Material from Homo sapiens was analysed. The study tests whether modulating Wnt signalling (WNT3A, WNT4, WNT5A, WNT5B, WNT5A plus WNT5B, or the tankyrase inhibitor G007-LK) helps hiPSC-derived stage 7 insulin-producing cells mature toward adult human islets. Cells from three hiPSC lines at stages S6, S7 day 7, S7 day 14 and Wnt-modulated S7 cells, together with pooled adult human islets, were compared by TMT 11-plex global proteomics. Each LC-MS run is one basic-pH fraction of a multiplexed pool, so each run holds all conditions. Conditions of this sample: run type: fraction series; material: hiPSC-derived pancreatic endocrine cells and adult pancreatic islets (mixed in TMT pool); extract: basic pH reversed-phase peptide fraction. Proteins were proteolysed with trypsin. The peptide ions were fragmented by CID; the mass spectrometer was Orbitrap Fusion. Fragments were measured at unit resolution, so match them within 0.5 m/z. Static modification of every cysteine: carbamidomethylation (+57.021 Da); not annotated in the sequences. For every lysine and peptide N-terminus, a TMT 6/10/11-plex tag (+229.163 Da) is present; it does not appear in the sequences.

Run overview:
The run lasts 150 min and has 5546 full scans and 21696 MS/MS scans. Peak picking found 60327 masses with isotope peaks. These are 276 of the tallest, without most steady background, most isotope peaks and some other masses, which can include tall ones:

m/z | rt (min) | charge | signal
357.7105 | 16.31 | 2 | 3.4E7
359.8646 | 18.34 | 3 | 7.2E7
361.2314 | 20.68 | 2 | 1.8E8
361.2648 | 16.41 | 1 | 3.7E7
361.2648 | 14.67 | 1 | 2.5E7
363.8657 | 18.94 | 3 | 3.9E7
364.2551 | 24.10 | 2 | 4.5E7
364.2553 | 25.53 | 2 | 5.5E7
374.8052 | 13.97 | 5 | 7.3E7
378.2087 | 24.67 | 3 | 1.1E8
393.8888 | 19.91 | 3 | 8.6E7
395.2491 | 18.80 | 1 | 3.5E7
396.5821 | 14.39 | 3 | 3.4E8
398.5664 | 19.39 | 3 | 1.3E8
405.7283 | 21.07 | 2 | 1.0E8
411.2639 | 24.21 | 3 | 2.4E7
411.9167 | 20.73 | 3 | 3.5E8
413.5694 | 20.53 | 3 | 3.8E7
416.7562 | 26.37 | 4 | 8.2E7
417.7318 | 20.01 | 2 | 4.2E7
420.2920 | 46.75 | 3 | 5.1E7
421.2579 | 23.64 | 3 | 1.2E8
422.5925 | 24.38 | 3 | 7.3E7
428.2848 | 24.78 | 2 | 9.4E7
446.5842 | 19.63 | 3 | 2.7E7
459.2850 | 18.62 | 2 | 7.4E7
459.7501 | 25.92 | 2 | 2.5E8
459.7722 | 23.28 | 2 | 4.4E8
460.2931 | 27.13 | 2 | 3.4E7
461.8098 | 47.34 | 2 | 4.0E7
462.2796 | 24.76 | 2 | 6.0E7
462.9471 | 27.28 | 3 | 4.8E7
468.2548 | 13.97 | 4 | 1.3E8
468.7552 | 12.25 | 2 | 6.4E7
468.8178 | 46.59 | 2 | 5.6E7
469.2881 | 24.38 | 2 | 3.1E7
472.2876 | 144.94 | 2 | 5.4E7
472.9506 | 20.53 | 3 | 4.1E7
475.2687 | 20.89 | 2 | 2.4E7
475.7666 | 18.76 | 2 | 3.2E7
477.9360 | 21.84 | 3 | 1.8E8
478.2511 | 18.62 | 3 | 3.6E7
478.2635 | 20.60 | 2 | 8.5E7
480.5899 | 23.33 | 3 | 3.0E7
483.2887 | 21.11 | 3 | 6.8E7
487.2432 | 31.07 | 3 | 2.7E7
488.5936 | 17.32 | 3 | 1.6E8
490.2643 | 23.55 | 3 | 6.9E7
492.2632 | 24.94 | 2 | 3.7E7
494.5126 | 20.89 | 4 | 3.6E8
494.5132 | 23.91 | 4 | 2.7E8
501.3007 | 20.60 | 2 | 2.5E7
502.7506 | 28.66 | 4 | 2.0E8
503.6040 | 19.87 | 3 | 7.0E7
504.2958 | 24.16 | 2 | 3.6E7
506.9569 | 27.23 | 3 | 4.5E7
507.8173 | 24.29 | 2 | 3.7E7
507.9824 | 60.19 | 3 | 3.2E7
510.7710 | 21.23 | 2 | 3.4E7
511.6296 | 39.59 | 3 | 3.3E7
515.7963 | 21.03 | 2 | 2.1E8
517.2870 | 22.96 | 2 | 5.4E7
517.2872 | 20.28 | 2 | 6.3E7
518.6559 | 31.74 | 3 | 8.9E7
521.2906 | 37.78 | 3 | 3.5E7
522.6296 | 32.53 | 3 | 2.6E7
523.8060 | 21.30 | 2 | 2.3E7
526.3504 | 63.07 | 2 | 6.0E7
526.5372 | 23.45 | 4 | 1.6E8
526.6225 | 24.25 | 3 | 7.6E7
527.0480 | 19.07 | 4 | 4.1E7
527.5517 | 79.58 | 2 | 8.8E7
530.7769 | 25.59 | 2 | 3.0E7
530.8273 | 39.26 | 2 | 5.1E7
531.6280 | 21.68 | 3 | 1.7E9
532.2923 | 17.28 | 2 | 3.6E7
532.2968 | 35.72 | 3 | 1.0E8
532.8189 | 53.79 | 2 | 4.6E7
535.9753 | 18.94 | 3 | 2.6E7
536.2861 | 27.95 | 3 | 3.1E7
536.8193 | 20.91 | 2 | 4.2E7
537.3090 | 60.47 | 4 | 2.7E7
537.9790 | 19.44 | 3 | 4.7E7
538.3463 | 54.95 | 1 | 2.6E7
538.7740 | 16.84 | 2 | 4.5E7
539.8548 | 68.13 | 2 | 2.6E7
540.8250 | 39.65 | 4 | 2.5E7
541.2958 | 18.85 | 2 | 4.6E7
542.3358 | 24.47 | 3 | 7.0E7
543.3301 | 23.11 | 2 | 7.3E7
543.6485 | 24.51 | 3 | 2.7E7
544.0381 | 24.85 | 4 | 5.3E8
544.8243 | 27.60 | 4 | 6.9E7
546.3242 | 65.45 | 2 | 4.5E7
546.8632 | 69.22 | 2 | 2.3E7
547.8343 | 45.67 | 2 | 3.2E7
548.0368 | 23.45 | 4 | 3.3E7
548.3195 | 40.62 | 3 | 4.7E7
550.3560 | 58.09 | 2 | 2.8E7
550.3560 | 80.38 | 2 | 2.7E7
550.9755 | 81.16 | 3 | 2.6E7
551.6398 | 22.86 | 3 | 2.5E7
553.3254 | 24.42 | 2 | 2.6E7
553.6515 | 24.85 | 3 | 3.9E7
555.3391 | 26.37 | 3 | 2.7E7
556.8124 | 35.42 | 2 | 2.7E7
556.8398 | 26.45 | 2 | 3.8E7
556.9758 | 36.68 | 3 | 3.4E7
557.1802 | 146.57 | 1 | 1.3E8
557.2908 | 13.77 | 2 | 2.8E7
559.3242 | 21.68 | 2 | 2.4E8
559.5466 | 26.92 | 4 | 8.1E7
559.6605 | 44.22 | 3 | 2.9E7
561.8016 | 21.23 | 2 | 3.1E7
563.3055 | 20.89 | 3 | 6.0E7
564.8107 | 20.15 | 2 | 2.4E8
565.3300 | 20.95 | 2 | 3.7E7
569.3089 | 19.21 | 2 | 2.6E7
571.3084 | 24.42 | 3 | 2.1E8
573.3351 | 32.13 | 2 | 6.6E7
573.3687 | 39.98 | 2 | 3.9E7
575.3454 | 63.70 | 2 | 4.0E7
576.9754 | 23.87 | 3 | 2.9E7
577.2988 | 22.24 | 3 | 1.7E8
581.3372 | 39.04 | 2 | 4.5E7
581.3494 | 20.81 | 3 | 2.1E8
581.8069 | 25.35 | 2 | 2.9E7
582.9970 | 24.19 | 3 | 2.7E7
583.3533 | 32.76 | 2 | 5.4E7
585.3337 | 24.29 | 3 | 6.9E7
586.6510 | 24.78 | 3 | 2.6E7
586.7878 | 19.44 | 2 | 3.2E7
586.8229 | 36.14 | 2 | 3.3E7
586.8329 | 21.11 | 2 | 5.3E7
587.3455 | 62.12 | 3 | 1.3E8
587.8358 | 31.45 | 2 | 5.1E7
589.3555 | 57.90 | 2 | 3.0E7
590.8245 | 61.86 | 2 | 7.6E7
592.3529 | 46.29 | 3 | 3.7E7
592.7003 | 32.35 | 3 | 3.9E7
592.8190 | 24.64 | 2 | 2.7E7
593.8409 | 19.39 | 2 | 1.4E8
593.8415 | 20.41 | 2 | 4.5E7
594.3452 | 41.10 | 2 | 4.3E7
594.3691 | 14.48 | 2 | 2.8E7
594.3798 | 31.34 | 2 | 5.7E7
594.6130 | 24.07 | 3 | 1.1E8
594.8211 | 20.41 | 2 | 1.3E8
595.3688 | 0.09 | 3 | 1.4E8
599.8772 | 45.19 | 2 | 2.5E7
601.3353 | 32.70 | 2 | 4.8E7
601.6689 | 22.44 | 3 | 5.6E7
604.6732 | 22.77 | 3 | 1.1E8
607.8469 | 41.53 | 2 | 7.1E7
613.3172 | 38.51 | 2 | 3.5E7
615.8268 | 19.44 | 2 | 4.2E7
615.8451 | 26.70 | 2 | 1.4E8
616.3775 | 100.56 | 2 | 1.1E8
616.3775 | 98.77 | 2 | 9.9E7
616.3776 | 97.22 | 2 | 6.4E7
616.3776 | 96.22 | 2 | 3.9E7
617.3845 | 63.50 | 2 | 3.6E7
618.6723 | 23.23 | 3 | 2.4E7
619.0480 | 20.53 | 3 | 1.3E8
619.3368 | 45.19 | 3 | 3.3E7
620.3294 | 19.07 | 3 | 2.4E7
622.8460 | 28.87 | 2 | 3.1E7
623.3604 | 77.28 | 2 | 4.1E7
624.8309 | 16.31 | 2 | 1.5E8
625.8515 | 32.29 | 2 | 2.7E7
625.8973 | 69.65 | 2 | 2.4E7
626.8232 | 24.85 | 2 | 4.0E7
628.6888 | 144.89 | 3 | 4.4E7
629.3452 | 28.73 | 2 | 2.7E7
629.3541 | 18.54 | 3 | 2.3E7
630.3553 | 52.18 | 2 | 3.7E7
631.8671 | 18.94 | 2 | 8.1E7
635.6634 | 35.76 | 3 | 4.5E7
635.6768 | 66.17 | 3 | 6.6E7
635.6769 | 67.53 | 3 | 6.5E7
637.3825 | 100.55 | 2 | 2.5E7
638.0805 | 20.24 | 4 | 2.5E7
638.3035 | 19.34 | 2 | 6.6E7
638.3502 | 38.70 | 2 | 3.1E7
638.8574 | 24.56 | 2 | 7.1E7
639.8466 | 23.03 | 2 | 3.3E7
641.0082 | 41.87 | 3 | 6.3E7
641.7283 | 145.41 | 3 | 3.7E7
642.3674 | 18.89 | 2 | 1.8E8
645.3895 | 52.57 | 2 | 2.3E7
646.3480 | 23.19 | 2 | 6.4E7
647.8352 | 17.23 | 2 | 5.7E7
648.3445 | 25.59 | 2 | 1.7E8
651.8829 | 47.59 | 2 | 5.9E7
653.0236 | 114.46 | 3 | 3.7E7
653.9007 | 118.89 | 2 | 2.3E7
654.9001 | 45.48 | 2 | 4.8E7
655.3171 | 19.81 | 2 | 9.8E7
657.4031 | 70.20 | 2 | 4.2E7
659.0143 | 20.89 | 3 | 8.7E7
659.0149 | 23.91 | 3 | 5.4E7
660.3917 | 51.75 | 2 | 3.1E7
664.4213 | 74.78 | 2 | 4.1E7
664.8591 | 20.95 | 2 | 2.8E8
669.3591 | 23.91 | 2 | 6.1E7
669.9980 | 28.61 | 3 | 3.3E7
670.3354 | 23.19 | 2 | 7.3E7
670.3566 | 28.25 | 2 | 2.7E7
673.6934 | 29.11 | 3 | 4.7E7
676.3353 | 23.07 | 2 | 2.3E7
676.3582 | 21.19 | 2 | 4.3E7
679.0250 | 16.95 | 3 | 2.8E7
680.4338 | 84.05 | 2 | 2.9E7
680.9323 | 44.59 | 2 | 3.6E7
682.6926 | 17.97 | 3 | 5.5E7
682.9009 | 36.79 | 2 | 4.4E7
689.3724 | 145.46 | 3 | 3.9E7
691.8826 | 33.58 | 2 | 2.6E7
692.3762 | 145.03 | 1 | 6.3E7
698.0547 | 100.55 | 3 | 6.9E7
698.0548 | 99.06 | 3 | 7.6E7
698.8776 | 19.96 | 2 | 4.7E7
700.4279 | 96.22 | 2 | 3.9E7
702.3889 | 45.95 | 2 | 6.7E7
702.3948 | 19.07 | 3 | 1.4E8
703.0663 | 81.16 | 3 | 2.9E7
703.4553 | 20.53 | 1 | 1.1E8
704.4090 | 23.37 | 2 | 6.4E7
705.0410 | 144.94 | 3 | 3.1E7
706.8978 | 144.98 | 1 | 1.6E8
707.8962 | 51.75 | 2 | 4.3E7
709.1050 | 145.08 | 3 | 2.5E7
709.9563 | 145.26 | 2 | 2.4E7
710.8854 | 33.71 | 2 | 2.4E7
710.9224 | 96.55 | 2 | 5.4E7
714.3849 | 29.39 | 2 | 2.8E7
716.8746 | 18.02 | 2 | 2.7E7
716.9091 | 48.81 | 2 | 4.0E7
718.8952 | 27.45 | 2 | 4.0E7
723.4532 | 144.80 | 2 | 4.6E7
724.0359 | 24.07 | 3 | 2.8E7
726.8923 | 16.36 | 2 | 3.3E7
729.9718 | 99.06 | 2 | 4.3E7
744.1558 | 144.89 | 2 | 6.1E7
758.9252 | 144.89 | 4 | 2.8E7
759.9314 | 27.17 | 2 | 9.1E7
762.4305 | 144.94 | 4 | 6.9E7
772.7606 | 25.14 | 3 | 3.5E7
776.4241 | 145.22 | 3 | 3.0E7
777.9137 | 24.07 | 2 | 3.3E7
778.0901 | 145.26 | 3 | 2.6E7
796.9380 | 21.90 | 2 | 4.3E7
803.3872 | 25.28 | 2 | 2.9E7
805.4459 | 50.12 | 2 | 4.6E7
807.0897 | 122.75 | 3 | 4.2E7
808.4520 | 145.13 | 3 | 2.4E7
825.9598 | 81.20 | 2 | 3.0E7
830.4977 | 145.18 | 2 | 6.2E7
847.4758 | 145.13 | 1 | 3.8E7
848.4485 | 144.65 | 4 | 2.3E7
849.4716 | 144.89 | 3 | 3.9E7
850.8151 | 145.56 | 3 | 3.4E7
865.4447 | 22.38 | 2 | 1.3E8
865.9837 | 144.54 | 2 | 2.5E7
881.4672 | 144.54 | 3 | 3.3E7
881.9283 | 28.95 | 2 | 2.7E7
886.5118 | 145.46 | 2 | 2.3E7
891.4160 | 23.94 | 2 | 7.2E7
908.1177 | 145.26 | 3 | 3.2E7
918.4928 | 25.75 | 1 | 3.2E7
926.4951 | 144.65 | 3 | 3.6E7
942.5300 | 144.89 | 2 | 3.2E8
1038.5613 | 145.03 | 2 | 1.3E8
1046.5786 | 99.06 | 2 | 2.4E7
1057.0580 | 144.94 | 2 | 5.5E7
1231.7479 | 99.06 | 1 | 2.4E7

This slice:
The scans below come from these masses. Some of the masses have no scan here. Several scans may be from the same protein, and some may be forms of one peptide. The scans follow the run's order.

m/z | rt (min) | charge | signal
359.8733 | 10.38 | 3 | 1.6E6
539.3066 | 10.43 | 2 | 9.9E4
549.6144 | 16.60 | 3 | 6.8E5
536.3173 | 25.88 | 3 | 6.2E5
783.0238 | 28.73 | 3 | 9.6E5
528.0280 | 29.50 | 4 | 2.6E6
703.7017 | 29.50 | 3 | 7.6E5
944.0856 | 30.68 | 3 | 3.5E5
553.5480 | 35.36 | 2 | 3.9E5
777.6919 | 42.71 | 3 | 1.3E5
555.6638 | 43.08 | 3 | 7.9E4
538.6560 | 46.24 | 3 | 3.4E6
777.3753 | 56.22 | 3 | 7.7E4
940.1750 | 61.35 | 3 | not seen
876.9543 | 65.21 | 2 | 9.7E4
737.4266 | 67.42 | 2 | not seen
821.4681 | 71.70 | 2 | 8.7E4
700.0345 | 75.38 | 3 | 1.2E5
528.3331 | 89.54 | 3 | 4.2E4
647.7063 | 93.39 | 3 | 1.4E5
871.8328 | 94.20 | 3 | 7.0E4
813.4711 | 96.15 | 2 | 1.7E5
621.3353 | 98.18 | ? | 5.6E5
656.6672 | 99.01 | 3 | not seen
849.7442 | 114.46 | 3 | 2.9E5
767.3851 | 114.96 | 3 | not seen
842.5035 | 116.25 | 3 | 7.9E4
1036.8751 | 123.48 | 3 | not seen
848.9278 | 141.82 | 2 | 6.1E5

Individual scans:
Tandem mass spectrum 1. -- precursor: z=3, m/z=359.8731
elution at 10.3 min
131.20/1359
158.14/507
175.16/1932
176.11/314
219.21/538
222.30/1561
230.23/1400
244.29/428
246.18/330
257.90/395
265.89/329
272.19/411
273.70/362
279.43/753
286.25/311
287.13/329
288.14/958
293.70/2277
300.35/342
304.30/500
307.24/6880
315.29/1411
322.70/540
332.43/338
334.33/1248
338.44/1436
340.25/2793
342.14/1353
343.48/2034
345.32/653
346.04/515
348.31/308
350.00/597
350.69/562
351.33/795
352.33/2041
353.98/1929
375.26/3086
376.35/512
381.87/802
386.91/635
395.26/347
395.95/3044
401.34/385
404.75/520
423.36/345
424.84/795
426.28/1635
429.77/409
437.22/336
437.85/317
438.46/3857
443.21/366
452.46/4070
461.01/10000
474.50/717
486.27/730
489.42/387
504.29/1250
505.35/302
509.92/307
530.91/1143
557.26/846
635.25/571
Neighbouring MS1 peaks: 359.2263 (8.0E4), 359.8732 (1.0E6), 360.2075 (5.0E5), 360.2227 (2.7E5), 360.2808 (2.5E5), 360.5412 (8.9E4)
Fragment ions: 175.16 is y1 +R | 288.14 is y2 +I | 375.26 is y3 +S | 504.29 is y4 +E | 635.25 is y5 +M | 287.13 is b1 +G | 222.30 is b2 2+ +R | 352.33 is b4 2+ +ME | 395.95 is b5 2+ +S | 452.46 is b6 2+ +I | 426.28 is b2-NH3 | 557.26 is b3-NH3 | 353.98 is parent-H2O 3+ | 376.35 is y3 M+1 | 505.35 is y4 M+1
Best hit: GRMESIR [0.99]
Protein: Glutathione S-transferase A2 (GSTA2, P09210)

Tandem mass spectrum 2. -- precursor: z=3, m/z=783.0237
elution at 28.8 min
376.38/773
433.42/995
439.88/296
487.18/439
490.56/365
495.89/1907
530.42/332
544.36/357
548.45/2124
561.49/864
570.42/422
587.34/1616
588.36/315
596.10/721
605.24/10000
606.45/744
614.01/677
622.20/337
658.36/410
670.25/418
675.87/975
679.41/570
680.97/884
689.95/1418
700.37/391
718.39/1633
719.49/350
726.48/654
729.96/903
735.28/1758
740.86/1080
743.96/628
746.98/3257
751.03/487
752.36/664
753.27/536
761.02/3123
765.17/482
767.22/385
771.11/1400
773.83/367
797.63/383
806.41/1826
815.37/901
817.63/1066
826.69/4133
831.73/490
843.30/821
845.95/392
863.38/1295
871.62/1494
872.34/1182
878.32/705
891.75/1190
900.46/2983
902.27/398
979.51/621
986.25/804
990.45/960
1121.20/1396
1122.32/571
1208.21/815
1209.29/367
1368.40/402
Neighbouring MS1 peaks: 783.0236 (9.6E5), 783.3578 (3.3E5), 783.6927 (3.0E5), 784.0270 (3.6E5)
Fragment ions: 376.38 is y1 +K | 433.42 is y2 +G | 548.45 is y3 +N[+0.9840] | 605.24 is y4 +G | 718.39 is y5 +L | 878.32 is y6 +C | 439.88 is y6 2+ | 979.51 is y7 +T | 570.42 is y8 2+ +C | 614.01 is y9 2+ +S | 679.41 is y10 2+ +M | 902.27 is y14 2+ | 544.36 is b3 +QGE | 658.36 is b4 +N | 843.30 is b6 +GQ | 990.45 is b7 +M[+15.9949] | 495.89 is b7 2+ | 1368.40 is b10 +MSC | 735.28 is b11 2+ +T | 872.34 is b13 2+ +CL | 900.46 is b14 2+ +G | 587.34 is y4-H2O | 700.37 is y5-H2O | 675.87 is b10-H2O 2+ | 726.48 is b11-H2O 2+ | 806.41 is b12-H2O 2+ | 561.49 is b8 2+ or y8-H2O 2+ | 815.37 is b12 2+ or a6 | 986.25 is b16 2+ or y16-H2O 2+ | 719.49 is y5 M+1
Best hit: QGENGQM[+15.9949]MSCTCLGN[+0.9840]GK [0.95]
Protein: Fibronectin (FN1, P02751)

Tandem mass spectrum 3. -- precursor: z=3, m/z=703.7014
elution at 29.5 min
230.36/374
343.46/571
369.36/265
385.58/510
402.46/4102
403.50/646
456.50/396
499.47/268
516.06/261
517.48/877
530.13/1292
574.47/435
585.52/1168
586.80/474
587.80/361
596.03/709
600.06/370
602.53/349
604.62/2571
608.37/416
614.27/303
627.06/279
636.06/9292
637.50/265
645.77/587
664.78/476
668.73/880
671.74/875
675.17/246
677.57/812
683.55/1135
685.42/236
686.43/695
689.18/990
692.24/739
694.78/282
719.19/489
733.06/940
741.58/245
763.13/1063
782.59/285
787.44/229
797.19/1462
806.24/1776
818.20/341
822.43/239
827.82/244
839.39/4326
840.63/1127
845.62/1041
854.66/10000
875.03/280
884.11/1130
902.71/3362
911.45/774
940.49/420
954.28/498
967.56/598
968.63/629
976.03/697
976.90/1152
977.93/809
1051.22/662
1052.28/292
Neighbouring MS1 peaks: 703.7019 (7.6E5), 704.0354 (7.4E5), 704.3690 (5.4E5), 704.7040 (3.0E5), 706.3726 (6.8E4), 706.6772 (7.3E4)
Fragment ions: 402.46 is y3 +NLR | 517.48 is y4 +N[+0.9840] | 782.59 is y6 +HQ | 839.39 is y7 +G | 604.62 is y10 2+ +RPD | 763.13 is y13 2+ +TTD | 884.11 is y15 2+ +LE | 343.46 is b1 +L | 456.50 is b2 +L | 585.52 is b3 +E | 902.71 is b6 +TTD | 530.13 is b7 2+ +R | 636.06 is b9 2+ +PD | 733.06 is b11 2+ +GH | 797.19 is b12 2+ +Q | 854.66 is b13 2+ +N[+0.9840] | 499.47 is y4-H2O | 845.62 is b13-H2O 2+ | 403.50 is y3 M+1
Best hit: LLETTDRPDGHQN[+0.9840]NLR [0.95]
Protein: Importin subunit beta-1 (KPNB1, Q14974)

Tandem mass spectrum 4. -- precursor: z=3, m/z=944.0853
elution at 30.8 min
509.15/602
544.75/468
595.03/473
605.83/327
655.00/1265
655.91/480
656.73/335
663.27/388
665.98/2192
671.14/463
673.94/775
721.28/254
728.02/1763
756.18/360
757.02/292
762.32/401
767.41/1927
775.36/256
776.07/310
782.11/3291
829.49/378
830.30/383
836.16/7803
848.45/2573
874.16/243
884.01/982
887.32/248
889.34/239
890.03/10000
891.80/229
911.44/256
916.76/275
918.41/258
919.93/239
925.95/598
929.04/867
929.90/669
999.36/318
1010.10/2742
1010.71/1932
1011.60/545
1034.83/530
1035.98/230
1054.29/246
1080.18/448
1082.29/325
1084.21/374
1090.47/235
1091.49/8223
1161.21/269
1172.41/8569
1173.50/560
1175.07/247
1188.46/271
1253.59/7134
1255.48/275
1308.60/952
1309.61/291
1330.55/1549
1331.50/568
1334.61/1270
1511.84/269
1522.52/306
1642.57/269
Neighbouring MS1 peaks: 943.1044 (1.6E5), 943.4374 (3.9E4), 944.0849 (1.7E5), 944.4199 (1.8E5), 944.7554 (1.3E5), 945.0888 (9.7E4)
Fragment ions: no assignments
Best hit: no peptide assigned

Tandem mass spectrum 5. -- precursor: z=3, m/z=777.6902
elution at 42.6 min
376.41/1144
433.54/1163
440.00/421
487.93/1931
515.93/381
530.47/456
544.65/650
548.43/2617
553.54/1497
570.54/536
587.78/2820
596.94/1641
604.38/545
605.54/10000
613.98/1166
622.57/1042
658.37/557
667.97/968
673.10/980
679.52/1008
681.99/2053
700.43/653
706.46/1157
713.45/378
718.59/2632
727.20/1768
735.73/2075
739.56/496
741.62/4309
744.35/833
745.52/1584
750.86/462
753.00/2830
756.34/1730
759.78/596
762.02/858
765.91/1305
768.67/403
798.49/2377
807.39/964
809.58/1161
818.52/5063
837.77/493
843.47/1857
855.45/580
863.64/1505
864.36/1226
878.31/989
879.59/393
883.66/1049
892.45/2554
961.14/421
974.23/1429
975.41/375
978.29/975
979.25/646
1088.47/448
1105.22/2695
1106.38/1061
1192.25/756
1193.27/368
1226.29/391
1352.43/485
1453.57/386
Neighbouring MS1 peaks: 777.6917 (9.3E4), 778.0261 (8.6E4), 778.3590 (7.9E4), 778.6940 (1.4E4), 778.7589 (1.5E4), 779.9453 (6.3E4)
Compared with scan 2, this peptide measures about 16.00 Da lighter. The peaks in common include that scan's y3, y4, y5, y6, y6 2+, y8 2+, y9 2+ and y10 2+. Shifted by that mass, divided by the ion's charge: scan 2's b7 2+ to 487.93, b11 2+ to 727.20, b13 2+ to 864.36, b14 2+ to 892.45.
Fragment ions: 376.41 is y1 +K | 433.54 is y2 +G | 548.43 is y3 +N[+0.9840] | 605.54 is y4 +G | 718.59 is y5 +L | 878.31 is y6 +C | 440.00 is y6 2+ | 570.54 is y8 2+ +CT | 613.98 is y9 2+ +S | 679.52 is y10 2+ +M | 837.77 is y13 2+ +GQM | 658.37 is b4 | 843.47 is b6 +GQ | 487.93 is b7 2+ +M | 553.54 is b8 2+ +M | 596.94 is b9 2+ +S | 1453.57 is b11 +CT | 727.20 is b11 2+ | 807.39 is b12 2+ +C | 864.36 is b13 2+ +L | 892.45 is b14 2+ +G | 530.47 is y3-H2O | 700.43 is y5-H2O | 1088.47 is b8-NH3 | 667.97 is b10-H2O 2+ | 798.49 is b12-H2O 2+ | 883.66 is b14-H2O 2+
Best hit: QGENGQMMSCTCLGN[+0.9840]GK [0.98]
Protein: Fibronectin (FN1, P02751)

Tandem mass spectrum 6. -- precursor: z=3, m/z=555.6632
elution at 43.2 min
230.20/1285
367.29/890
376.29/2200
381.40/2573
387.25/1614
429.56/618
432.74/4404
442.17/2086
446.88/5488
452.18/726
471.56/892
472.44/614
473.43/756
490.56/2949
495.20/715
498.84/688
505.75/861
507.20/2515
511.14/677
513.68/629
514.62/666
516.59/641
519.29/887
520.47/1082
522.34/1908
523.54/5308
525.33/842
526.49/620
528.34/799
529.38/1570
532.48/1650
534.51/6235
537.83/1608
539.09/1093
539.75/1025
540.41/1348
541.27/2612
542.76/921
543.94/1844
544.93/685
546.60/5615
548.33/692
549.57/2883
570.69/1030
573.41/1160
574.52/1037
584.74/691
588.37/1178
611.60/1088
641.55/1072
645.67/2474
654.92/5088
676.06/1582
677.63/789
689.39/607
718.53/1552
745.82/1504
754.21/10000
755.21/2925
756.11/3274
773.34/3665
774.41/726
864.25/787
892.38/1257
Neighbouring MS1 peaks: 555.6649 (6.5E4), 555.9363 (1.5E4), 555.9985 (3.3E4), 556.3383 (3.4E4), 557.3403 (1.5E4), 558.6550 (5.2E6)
Fragment ions: 376.29 is y1 +K | 773.34 is y4 +PWN | 387.25 is y4 2+ | 539.75 is y7 2+ +SSM | 381.40 is b3 2+ +KSS | 892.38 is b4 +M | 446.88 is b4 2+ | 495.20 is b5 2+ +P | 588.37 is b6 2+ +W | 645.67 is b7 2+ +N | 774.41 is y4 M+1
Best hit: KSSMPWNK [0.99]
Protein: RNA cytosine C(5)-methyltransferase NSUN2 (NSUN2, Q08J23)

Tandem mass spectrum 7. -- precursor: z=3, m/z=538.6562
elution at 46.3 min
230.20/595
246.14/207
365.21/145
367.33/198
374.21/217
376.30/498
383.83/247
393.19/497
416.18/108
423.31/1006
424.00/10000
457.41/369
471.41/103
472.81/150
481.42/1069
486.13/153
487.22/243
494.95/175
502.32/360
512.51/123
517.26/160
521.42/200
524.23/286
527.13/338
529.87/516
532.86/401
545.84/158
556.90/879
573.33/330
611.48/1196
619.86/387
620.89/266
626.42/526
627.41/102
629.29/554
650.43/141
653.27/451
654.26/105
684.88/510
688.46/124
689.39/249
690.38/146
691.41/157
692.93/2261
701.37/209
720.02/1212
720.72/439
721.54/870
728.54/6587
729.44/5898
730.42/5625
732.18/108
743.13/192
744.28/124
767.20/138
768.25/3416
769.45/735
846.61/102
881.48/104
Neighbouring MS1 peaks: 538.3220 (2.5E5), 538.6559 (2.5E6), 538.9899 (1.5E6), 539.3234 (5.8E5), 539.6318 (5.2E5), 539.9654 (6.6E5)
Fragment ions: 376.30 is y1 +K | 424.00 is y3 2+ +LK | 481.42 is y4 2+ +D | 611.48 is y6 2+ +ME | 393.19 is b1 +Y | 524.23 is b2 +M | 653.27 is b3 +E | 768.25 is b4 +D | 619.86 is b6 2+ +LK | 654.26 is b3 M+1 | 769.45 is b4 M+1
Best hit: YMEDLKK [0.99]
Protein: Glucose 1,6-bisphosphate synthase (PGM2L1, Q6PCE3)

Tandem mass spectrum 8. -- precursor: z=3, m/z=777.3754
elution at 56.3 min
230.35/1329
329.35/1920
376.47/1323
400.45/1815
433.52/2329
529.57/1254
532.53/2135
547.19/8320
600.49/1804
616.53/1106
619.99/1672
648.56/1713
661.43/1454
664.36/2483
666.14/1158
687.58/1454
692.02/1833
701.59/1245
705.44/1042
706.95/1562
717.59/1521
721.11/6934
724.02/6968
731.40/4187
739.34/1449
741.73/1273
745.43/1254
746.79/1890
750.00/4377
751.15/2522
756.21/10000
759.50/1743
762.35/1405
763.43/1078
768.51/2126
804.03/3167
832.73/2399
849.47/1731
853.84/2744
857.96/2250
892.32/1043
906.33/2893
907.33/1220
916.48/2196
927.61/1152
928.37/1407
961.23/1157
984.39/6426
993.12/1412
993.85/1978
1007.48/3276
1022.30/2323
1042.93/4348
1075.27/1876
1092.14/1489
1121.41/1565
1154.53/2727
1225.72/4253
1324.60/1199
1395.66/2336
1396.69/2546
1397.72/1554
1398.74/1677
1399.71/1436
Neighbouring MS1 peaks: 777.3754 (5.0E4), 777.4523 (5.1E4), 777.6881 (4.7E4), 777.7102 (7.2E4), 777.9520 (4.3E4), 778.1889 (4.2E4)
Fragment ions: 616.53 is y6 | 717.59 is y7 +T | 619.99 is y11 2+ | 750.00 is b11 2+ | 857.96 is b13 2+ +DT | 1042.93 is b17 2+ | 984.39 is b16-H2O 2+ | 664.36 is a4
Best hit: IM[+15.9949]DSSQNAYNEDTSALVAR [0.90]
Protein: DNA replication complex GINS protein PSF3 (GINS3, Q9BRX5)

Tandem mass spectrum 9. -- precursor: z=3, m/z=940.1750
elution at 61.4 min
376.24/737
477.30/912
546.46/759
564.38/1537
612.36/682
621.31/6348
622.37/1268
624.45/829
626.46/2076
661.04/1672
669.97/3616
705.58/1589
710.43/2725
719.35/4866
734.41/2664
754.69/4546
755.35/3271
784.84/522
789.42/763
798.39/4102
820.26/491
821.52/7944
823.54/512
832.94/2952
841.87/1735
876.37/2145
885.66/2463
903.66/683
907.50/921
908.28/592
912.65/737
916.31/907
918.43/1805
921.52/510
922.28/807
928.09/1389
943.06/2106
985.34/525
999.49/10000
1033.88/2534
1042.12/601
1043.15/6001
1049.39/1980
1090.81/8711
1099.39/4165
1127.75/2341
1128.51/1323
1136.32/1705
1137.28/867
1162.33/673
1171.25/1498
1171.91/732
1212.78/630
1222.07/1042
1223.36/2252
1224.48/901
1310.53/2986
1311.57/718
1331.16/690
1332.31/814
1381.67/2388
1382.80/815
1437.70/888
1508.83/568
Fragment ions: 376.24 is y1 +K | 477.30 is y2 +T | 564.38 is y3 +S | 621.31 is y4 +G | 734.41 is y5 +L | 821.52 is y6 +S | 1049.39 is y8 +DI | 612.36 is y10 2+ +SS | 1310.53 is y11 +S | 1381.67 is y12 +A | 784.84 is y14 2+ +SV | 669.97 is b9 2+ | 1437.70 is b10 +V | 719.35 is b10 2+ | 1508.83 is b11 +A | 754.69 is b11 2+ | 798.39 is b12 2+ +S | 841.87 is b13 2+ +S | 885.66 is b14 2+ +S | 943.06 is b15 2+ +D | 999.49 is b16 2+ +I | 1043.15 is b17 2+ +S | 1099.39 is b18 2+ +L | 1171.91 is b20 2+ +GS | 1222.07 is b21 2+ +T | 789.42 is b12-H2O 2+ | 832.94 is b13-H2O 2+ | 876.37 is b14-H2O 2+ | 1033.88 is b17-H2O 2+ | 1090.81 is b18-H2O 2+ | 626.46 is b8 2+ or b2-H2O | 622.37 is y4 M+1 | 1311.57 is y11 M+1 | 1382.80 is y12 M+1
Best hit: KGSSSSVCSVASSSDISLGSTK [0.99]
Protein: E3 ubiquitin-protein ligase HECTD1 (HECTD1, Q9ULT8)

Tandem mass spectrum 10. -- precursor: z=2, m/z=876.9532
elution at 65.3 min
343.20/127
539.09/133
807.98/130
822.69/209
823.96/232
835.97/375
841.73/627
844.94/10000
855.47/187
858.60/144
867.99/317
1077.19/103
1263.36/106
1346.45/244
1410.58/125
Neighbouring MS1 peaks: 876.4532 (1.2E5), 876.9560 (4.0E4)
Fragment ions: 867.99 is parent-H2O 2+
Best hit: M[+15.9949]NLAEICDNAK [0.60]
Protein: Katanin p60 ATPase-containing subunit A-like 1 (KATNAL1, Q9BW62), if the peptide is right

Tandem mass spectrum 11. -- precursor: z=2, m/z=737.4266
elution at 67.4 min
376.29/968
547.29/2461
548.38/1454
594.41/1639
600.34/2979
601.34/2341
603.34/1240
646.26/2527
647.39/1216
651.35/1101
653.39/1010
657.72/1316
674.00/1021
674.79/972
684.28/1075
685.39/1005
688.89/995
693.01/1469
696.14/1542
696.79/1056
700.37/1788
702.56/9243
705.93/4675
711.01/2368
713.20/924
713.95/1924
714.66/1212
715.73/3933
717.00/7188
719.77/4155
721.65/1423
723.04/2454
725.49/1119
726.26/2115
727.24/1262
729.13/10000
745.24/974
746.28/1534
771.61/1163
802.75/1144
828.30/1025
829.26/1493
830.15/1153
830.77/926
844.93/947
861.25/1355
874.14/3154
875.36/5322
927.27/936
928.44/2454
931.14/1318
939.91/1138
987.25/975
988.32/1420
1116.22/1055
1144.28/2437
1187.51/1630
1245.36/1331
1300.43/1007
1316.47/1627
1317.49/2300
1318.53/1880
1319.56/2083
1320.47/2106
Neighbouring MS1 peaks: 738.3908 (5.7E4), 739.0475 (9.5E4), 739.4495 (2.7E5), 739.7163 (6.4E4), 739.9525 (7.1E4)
Fragment ions: 600.34 is y5 | 828.30 is y7 +VE | 547.29 is b3 +TSE | 646.26 is b4 +V | 745.24 is b5 +V | 874.14 is b6 +E | 647.39 is b4 M+1
Best hit: TSEVVEIQALR [0.95]
Protein: HSPB1-associated protein 1 (HSPBAP1, Q96EW2)

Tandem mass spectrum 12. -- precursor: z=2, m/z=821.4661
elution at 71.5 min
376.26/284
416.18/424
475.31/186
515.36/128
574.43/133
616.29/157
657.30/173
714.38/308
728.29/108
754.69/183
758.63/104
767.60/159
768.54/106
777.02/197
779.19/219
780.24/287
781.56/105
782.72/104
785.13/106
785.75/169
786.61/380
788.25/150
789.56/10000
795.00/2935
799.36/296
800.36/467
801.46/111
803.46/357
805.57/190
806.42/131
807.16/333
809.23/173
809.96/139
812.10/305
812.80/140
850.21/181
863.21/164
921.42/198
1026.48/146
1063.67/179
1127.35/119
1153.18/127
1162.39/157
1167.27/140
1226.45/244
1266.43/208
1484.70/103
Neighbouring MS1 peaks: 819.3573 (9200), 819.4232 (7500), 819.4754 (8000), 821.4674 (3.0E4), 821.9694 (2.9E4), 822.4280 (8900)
Fragment ions: 376.26 is y1 +K | 1226.45 is y9 | 416.18 is b2 +AD | 779.19 is b5 +VTY | 1266.43 is b10
Best hit: ADVTYAAM[+15.9949]VVK [0.90]
Protein: Alpha-L-iduronidase (IDUA, P35475)

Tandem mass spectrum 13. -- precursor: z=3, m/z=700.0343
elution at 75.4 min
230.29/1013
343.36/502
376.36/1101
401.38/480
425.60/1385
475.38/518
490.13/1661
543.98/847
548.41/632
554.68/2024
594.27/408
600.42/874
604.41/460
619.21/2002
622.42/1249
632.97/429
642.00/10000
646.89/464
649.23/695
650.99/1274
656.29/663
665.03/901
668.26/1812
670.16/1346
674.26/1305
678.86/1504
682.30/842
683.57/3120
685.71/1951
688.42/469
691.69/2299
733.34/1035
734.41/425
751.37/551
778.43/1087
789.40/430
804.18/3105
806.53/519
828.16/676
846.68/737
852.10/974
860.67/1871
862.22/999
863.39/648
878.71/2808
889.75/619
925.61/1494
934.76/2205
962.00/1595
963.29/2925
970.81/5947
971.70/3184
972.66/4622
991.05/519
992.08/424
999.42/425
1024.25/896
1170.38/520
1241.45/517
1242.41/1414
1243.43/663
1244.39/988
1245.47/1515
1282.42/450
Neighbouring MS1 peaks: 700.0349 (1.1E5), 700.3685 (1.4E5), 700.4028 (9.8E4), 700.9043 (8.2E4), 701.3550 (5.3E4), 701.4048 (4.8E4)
Fragment ions: 425.60 is y5 2+ | 490.13 is y6 2+ +E | 554.68 is y7 2+ +E | 619.21 is y8 2+ +E | 683.57 is y9 2+ +E | 828.16 is y11 2+ +CE | 878.71 is y12 2+ +T | 343.36 is b1 +L | 604.41 is b3 +TC | 733.34 is b4 +E | 862.22 is b5 +E | 804.18 is b9 2+ | 860.67 is b10 2+ +I | 475.38 is y4-NH3 | 734.41 is b4 M+1 | 863.39 is b5 M+1
Best hit: LTCEEEEEKIFGR [0.99]
Protein: SWI/SNF-related matrix-associated actin-dependent regulator of chromatin subfamily A member 2 (SMARCA2, P51531)

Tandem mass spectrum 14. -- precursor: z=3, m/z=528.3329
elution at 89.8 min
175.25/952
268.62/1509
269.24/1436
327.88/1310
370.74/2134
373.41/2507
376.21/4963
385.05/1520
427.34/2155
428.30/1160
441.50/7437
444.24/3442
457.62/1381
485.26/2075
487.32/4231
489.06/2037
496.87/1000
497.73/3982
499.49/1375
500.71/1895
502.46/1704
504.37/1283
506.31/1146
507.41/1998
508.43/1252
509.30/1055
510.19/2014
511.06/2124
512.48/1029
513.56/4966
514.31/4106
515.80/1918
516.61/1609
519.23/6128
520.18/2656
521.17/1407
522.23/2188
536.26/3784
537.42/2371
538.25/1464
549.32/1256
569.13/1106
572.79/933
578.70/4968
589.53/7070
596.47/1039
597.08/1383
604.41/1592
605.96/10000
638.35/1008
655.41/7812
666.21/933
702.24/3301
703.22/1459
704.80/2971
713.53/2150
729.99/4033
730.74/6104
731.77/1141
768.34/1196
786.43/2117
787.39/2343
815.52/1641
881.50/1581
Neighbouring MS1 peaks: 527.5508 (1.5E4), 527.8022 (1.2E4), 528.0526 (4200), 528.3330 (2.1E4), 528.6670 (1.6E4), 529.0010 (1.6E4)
Fragment ions: 175.25 is y1 +R | 373.41 is y3 +VV | 502.46 is y4 +E | 589.53 is y5 +S | 702.24 is y6 +I | 815.52 is y7 +L | 500.71 is y9 2+ +AI | 487.32 is b2 +RT | 881.50 is b6 | 441.50 is b6 2+ | 497.73 is b7 2+ +I | 605.96 is b9 2+ +SE | 485.26 is y4-NH3 | 638.35 is b4-NH3 | 655.41 is b4 or b10 2+ | 703.22 is y6 M+1
Best hit: RTPAILISEVVR [0.99]
Protein: Huntingtin (HTT, P42858)

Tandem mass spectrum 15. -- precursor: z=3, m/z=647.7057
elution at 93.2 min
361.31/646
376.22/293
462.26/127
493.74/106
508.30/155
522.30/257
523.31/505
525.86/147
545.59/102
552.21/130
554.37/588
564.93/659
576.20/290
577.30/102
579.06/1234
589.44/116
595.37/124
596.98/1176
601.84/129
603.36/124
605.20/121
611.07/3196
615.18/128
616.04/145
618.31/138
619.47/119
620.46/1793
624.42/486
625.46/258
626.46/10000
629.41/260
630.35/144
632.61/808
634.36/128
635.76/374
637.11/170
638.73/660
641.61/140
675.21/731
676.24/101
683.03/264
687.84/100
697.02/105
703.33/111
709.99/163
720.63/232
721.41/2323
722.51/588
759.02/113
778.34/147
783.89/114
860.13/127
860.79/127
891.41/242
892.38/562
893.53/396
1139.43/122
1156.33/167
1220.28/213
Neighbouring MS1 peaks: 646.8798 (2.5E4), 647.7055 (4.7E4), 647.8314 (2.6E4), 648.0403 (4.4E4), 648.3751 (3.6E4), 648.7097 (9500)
Fragment ions: 376.22 is y1 +K | 523.31 is y2 +F | 624.42 is y3 +T | 721.41 is y4 +P | 361.31 is y4 2+ | 891.41 is y6 +GL | 554.37 is b8 2+ | 611.07 is b9 2+ +L | 629.41 is b3-NH3 | 625.46 is y3 M+1 | 722.51 is y4 M+1
Best hit: RYPLSGM[+15.9949]GLPTFK [0.99]
Protein: Alkyldihydroxyacetonephosphate synthase, peroxisomal (AGPS, O00116)

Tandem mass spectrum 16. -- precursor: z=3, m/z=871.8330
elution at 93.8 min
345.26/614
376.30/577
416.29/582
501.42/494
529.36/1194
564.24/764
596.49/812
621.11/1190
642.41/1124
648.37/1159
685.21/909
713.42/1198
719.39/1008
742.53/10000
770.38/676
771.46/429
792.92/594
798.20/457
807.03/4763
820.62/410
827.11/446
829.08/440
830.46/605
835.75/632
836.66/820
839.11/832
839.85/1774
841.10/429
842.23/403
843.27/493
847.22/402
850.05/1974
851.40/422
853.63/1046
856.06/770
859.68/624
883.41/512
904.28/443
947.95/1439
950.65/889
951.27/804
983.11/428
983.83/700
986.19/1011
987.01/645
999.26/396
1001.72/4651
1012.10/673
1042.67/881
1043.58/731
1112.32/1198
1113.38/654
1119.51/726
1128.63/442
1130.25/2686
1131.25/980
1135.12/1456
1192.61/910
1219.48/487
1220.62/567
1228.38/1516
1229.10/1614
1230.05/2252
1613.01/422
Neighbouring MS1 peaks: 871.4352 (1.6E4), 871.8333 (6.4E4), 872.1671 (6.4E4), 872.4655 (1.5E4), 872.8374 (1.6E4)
Fragment ions: 376.30 is y1 +K | 648.37 is y4 +GSQ | 719.39 is y5 +A | 1001.72 is y8 +PGQ | 951.27 is y14 2+ | 1135.12 is y18 2+ | 345.26 is b1 +D | 416.29 is b2 +A | 529.36 is b3 +L | 642.41 is b4 +L | 713.42 is b5 +A | 770.38 is b6 +G | 883.41 is b7 +L | 621.11 is b8 2+ +K | 685.21 is b9 2+ +Q | 742.53 is b10 2+ +D | 1613.01 is b11 +E | 807.03 is b11 2+ | 947.95 is b14 2+ +PGQ | 983.83 is b15 2+ +A | 1012.10 is b16 2+ +G | 1119.51 is b18 2+ +SQ | 830.46 is y6-NH3 | 771.46 is b6 M+1
Best hit: DALLAGLKQDEPGQAGSQK [0.99]
Protein: AT-rich interactive domain-containing protein 2 (ARID2, Q68CP9)

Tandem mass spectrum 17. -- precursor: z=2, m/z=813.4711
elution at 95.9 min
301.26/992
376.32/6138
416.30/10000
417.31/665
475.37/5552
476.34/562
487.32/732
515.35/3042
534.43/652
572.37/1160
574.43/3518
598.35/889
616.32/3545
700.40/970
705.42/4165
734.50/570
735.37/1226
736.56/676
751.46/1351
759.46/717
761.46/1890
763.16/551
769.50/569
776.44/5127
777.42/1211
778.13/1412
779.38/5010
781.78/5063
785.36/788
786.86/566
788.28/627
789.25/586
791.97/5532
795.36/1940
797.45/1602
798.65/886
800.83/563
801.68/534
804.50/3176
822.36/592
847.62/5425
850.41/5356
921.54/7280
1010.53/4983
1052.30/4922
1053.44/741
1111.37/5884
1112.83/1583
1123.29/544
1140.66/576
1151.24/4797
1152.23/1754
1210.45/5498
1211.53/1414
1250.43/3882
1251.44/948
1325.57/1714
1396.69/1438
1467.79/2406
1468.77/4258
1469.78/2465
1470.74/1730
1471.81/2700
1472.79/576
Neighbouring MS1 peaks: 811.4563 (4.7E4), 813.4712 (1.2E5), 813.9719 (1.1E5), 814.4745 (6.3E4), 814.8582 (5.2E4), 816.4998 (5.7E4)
Against scan 12, this peptide measures about 15.99 Da lighter. The peaks in common include that scan's b2, b5 and y1. Shifted by that mass: scan 12's b10 to 1250.43, y9 to 1210.45.
Fragment ions: 376.32 is y1 +K | 475.37 is y2 +V | 574.43 is y3 +V | 705.42 is y4 +M | 776.44 is y5 +A | 847.62 is y6 +A | 1010.53 is y7 +Y | 1111.37 is y8 +T | 1210.45 is y9 +V | 1325.57 is y10 +D | 301.26 is b1 +A | 416.30 is b2 +D | 515.35 is b3 +V | 616.32 is b4 +T | 779.38 is b5 +Y | 850.41 is b6 +A | 921.54 is b7 +A | 1052.30 is b8 +M | 1250.43 is b10 +VV | 759.46 is y5-NH3 | 598.35 is b4-H2O | 761.46 is b5-H2O | 487.32 is a3 | 751.46 is a5 | 822.36 is a6 | 804.50 is parent-H2O 2+ | 417.31 is b2 M+1 | 476.34 is y2 M+1 | 777.42 is y5 M+1 | 1053.44 is b8 M+1 | 1211.53 is y9 M+1 | 1251.44 is b10 M+1
Best hit: ADVTYAAMVVK [0.99]
Protein: Alpha-L-iduronidase (IDUA, P35475)

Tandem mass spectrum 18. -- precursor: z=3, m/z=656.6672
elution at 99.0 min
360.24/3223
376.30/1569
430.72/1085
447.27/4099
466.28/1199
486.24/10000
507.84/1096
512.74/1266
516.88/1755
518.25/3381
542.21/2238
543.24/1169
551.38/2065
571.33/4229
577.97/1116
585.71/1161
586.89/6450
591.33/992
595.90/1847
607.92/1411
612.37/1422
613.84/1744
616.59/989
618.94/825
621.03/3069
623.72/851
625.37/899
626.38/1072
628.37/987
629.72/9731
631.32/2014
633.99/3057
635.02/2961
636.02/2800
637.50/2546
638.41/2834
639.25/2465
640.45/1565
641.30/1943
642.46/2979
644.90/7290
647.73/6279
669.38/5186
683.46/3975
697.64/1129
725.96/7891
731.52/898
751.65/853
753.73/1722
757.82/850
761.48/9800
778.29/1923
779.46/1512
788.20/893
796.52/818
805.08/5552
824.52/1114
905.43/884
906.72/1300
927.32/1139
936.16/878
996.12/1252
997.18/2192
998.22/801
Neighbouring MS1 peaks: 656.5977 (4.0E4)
Fragment ions: 360.24 is y3 +GQR | 447.27 is y4 +S | 518.25 is y5 +A | 631.32 is y6 +L | 778.29 is y7 +F | 516.88 is b8 2+ | 595.90 is b10 2+ +SA | 669.38 is b11 2+ +F | 725.96 is b12 2+ +L | 761.48 is b13 2+ +A | 805.08 is b14 2+ +S | 586.89 is b10-H2O 2+ | 731.52 is b5 or y14-H2O 2+
Best hit: N[+0.9840]SGELEATSAFLASGQR [0.85]
Protein: Telomeric repeat-binding factor 2-interacting protein 1 (TERF2IP, Q9NYB0)

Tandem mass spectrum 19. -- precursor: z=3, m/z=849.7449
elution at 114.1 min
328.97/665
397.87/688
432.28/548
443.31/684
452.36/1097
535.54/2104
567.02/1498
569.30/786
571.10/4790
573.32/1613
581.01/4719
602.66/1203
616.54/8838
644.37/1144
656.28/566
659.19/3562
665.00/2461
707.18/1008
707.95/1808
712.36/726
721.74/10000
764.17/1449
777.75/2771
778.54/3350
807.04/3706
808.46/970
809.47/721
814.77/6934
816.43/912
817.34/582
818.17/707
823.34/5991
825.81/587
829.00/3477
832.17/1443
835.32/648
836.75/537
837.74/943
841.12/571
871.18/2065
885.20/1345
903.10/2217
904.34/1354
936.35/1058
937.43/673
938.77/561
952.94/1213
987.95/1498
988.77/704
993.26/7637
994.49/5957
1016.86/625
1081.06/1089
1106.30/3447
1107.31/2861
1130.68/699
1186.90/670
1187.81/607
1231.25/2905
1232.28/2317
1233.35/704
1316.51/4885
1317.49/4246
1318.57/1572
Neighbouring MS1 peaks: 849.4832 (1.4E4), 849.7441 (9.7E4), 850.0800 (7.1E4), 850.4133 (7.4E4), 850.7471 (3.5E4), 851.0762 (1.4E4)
Fragment ions: 573.32 is y5 | 644.37 is y6 +A | 807.04 is y7 +Y | 936.35 is y8 +E | 993.26 is y9 +G | 1106.30 is y10 +I | 1316.51 is y12 +PI | 659.19 is y12 2+ | 823.34 is y15 2+ +PCA | 569.30 is b3 +SDH | 903.10 is b6 +SCS | 452.36 is b6 2+ | 1231.25 is b9 +PCA | 616.54 is b9 2+ | 665.00 is b10 2+ +P | 721.74 is b11 2+ +I | 777.75 is b12 2+ +I | 871.18 is b14 2+ +GE | 987.95 is b16 2+ +YA | 1081.06 is b18 2+ +GE | 1130.68 is b19 2+ +V | 1186.90 is b20 2+ +L | 885.20 is b6-H2O | 937.43 is y8 M+1 | 1107.31 is y10 M+1 | 1232.28 is b9 M+1 | 1317.49 is y12 M+1
Best hit: SDHSCSPCAPIIGEYAGEVLR [0.99]
Protein: Tetraspanin-13 (TSPAN13, O95857)

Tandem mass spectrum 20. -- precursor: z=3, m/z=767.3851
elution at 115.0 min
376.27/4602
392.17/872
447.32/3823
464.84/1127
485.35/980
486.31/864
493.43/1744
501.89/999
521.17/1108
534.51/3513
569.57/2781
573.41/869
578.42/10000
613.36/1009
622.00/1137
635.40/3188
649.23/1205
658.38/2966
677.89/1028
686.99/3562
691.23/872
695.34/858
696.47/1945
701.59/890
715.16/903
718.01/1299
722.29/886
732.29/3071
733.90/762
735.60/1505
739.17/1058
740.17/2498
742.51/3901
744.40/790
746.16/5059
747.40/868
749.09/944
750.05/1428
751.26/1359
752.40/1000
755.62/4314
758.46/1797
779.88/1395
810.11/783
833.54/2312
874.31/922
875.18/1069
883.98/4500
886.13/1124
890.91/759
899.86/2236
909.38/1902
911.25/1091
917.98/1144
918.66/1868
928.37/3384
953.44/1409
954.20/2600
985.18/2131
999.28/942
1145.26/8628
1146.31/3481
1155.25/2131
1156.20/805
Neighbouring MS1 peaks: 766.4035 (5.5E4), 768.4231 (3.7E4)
Fragment ions: 376.27 is y1 +K | 447.32 is y2 +A | 534.51 is y3 +S | 635.40 is y4 +T | 578.42 is y8 2+ | 658.38 is y9 2+ +C | 686.99 is y10 2+ +G | 779.88 is y11 2+ +W | 485.35 is b3 +ALA | 613.36 is b4 +Q | 742.51 is b5 +E | 928.37 is b6 +W | 573.41 is b8 2+ +GC | 622.00 is b9 2+ +P | 695.34 is b10 2+ +F | 833.54 is b12 2+ +M[+15.9949]E | 883.98 is b13 2+ +T | 918.66 is b14-H2O 2+
Best hit: ALAQEWGCPFM[+15.9949]ETSAK [0.99]
Protein: Ras-related protein Rap-2c (RAP2C, Q9Y3L5)

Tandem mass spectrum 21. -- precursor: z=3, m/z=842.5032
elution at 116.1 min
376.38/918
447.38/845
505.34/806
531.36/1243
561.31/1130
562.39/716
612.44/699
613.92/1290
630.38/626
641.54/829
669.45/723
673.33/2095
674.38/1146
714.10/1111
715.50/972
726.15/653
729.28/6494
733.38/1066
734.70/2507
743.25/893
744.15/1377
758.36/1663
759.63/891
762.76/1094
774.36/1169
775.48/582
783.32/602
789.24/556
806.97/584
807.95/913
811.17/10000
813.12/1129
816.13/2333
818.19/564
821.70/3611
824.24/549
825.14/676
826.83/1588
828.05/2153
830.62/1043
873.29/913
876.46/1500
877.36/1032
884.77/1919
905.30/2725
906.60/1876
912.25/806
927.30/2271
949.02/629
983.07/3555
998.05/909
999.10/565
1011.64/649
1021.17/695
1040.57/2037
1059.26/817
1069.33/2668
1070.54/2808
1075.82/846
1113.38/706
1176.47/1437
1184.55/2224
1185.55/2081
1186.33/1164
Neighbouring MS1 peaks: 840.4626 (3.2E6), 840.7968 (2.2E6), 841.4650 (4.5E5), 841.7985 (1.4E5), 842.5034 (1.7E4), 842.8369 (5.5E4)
Fragment ions: 376.38 is y1 +K | 447.38 is y2 +A | 673.33 is y4 +PE | 774.36 is y5 +T | 873.29 is y6 +V | 714.10 is y9 2+ +KPV | 762.76 is y10 2+ +P | 811.17 is y11 2+ +P | 884.77 is y12 2+ +F | 949.02 is y13 2+ +Q | 998.05 is y14 2+ +V | 1113.38 is y16 2+ +TE | 531.36 is b3 +ATE | 630.38 is b4 +V | 758.36 is b5 +Q | 905.30 is b6 +F | 729.28 is b9 2+ +PPK | 826.83 is b11 2+ +PV | 876.46 is b12 2+ +V | 927.30 is b13 2+ +T | 1040.57 is b15 2+ +PE | 1075.82 is b16 2+ +A | 674.38 is y4 M+1 | 775.48 is y5 M+1
Best hit: ATEVQFPPKPVVTPEAK [0.99]
Protein: Serine/threonine-protein kinase tousled-like 2 (TLK2, Q86UE8)

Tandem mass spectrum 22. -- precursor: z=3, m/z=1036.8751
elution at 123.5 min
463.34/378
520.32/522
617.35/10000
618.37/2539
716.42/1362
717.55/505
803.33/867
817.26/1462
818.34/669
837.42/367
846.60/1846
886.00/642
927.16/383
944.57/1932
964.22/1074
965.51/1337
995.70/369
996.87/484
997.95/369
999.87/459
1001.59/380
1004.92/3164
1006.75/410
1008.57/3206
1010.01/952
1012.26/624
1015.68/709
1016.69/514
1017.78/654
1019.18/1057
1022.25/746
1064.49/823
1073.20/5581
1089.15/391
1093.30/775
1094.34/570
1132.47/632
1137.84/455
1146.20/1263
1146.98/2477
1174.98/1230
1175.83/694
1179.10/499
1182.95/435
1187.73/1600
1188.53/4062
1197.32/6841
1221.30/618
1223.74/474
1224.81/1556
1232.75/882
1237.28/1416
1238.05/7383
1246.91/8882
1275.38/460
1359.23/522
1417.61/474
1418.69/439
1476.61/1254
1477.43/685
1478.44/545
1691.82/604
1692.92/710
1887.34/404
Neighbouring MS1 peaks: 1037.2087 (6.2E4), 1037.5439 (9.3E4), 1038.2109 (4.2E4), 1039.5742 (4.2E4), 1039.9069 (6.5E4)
Fragment ions: 463.34 is y2 +SK | 520.32 is y3 +G | 617.35 is y4 +P | 716.42 is y5 +V | 817.26 is y6 +T | 964.22 is y7 +F | 1093.30 is y8 +E | 1417.61 is y11 +PVQ | 1275.38 is b8 | 803.33 is b12 2+ | 1691.82 is b13 +S | 846.60 is b13 2+ | 944.57 is b15 2+ +PV | 1008.57 is b16 2+ +Q | 1073.20 is b17 2+ +E | 1146.98 is b18 2+ +F | 1197.32 is b19 2+ +T | 1246.91 is b20 2+ +V | 837.42 is b13-H2O 2+ | 886.00 is b14-H2O 2+ | 1064.49 is b17-NH3 2+ or b17-H2O 2+ | 1188.53 is b19-NH3 2+ or b19-H2O 2+ | 1238.05 is b20-NH3 2+ or b20-H2O 2+ | 618.37 is y4 M+1 | 717.55 is y5 M+1 | 818.34 is y6 M+1 | 1094.34 is y8 M+1 | 1418.69 is y11 M+1 | 1692.92 is b13 M+1
Best hit: YYRITYGETGGNSPVQEFTVPGSK [0.99]
Protein: Fibronectin (FN1, P02751)

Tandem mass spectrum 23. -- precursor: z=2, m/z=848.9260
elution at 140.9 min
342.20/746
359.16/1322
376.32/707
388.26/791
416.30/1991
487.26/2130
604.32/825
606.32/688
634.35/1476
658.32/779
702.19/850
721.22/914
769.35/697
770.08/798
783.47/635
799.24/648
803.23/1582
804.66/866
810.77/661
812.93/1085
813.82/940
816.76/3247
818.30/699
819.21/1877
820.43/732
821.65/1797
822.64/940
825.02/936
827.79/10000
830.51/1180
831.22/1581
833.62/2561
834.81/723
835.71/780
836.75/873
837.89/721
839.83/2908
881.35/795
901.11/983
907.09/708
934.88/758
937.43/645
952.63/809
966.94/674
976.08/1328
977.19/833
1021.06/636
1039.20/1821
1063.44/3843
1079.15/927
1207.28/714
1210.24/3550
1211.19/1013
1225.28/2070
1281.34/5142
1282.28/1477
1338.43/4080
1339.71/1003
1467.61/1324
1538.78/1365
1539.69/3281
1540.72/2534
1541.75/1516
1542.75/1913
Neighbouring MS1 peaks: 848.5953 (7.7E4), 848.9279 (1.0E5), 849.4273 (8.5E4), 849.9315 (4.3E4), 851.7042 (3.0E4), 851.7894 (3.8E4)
Fragment ions: 359.16 is y3 +PSR | 658.32 is y5 +WL | 976.08 is y8 +CGT | 1063.44 is y9 +S | 1210.24 is y10 +F | 1281.34 is y11 +A | 487.26 is b2 +WA | 634.35 is b3 +F | 721.22 is b4 +S | 881.35 is b5 +C | 1039.20 is b7 +GT | 1225.28 is b8 +W | 1338.43 is b9 +L | 799.24 is y7-NH3 | 1207.28 is b8-H2O | 388.26 is a1 | 839.83 is parent-H2O 2+ | 977.19 is y8 M+1 | 1211.19 is y10 M+1 | 1282.28 is y11 M+1
Best hit: WAFSCGTWLPSR [0.99]
Protein: L-aminoadipate-semialdehyde dehydrogenase-phosphopantetheinyl transferase (AASDHPPT, Q9NRN7)

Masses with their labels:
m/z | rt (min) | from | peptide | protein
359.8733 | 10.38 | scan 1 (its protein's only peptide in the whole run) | GRMESIR | GSTA2 (rests on one peptide)
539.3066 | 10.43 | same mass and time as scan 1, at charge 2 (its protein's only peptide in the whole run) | GRMESIR | GSTA2 (rests on one peptide)
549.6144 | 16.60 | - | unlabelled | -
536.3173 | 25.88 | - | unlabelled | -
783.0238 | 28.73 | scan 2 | QGENGQM[+15.9949]MSCTCLGN[+0.9840]GK | FN1
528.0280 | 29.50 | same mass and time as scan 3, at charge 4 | LLETTDRPDGHQN[+0.9840]NLR | KPNB1
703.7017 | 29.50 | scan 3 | LLETTDRPDGHQN[+0.9840]NLR | KPNB1
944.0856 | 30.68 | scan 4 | unlabelled | -
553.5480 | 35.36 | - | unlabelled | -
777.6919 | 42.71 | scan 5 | QGENGQMMSCTCLGN[+0.9840]GK | FN1
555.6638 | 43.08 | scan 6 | KSSMPWNK | NSUN2
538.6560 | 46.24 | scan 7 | YMEDLKK | PGM2L1
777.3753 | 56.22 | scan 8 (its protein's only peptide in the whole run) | IM[+15.9949]DSSQNAYNEDTSALVAR | GINS3 (rests on one peptide)
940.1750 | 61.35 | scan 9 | KGSSSSVCSVASSSDISLGSTK | HECTD1
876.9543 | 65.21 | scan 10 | M[+15.9949]NLAEICDNAK (uncertain) | KATNAL1, if the peptide is right
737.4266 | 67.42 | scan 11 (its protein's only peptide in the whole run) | TSEVVEIQALR | HSPBAP1 (rests on one peptide)
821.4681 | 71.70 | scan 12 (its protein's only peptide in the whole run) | ADVTYAAM[+15.9949]VVK | IDUA (rests on one peptide)
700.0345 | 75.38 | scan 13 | LTCEEEEEKIFGR | SMARCA2
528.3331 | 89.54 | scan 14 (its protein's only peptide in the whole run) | RTPAILISEVVR | HTT (rests on one peptide)
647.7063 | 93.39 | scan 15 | RYPLSGM[+15.9949]GLPTFK | AGPS
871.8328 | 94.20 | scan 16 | DALLAGLKQDEPGQAGSQK | ARID2
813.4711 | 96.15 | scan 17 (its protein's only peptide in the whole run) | ADVTYAAMVVK | IDUA (rests on one peptide)
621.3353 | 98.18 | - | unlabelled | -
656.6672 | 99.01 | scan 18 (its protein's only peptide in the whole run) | N[+0.9840]SGELEATSAFLASGQR | TERF2IP (rests on one peptide)
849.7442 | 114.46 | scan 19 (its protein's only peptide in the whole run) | SDHSCSPCAPIIGEYAGEVLR | TSPAN13 (rests on one peptide)
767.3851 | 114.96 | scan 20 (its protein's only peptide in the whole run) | ALAQEWGCPFM[+15.9949]ETSAK | RAP2C (rests on one peptide)
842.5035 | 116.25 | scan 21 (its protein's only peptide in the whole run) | ATEVQFPPKPVVTPEAK | TLK2 (rests on one peptide)
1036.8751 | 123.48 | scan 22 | YYRITYGETGGNSPVQEFTVPGSK | FN1
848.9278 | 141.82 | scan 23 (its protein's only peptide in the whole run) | WAFSCGTWLPSR | AASDHPPT (rests on one peptide)

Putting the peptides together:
- Scans 2, 5 and 22: 2 peptides of Fibronectin (FN1, P02751). These scans cover residues 1568-1591 and 2358-2374 of its 2477 residues.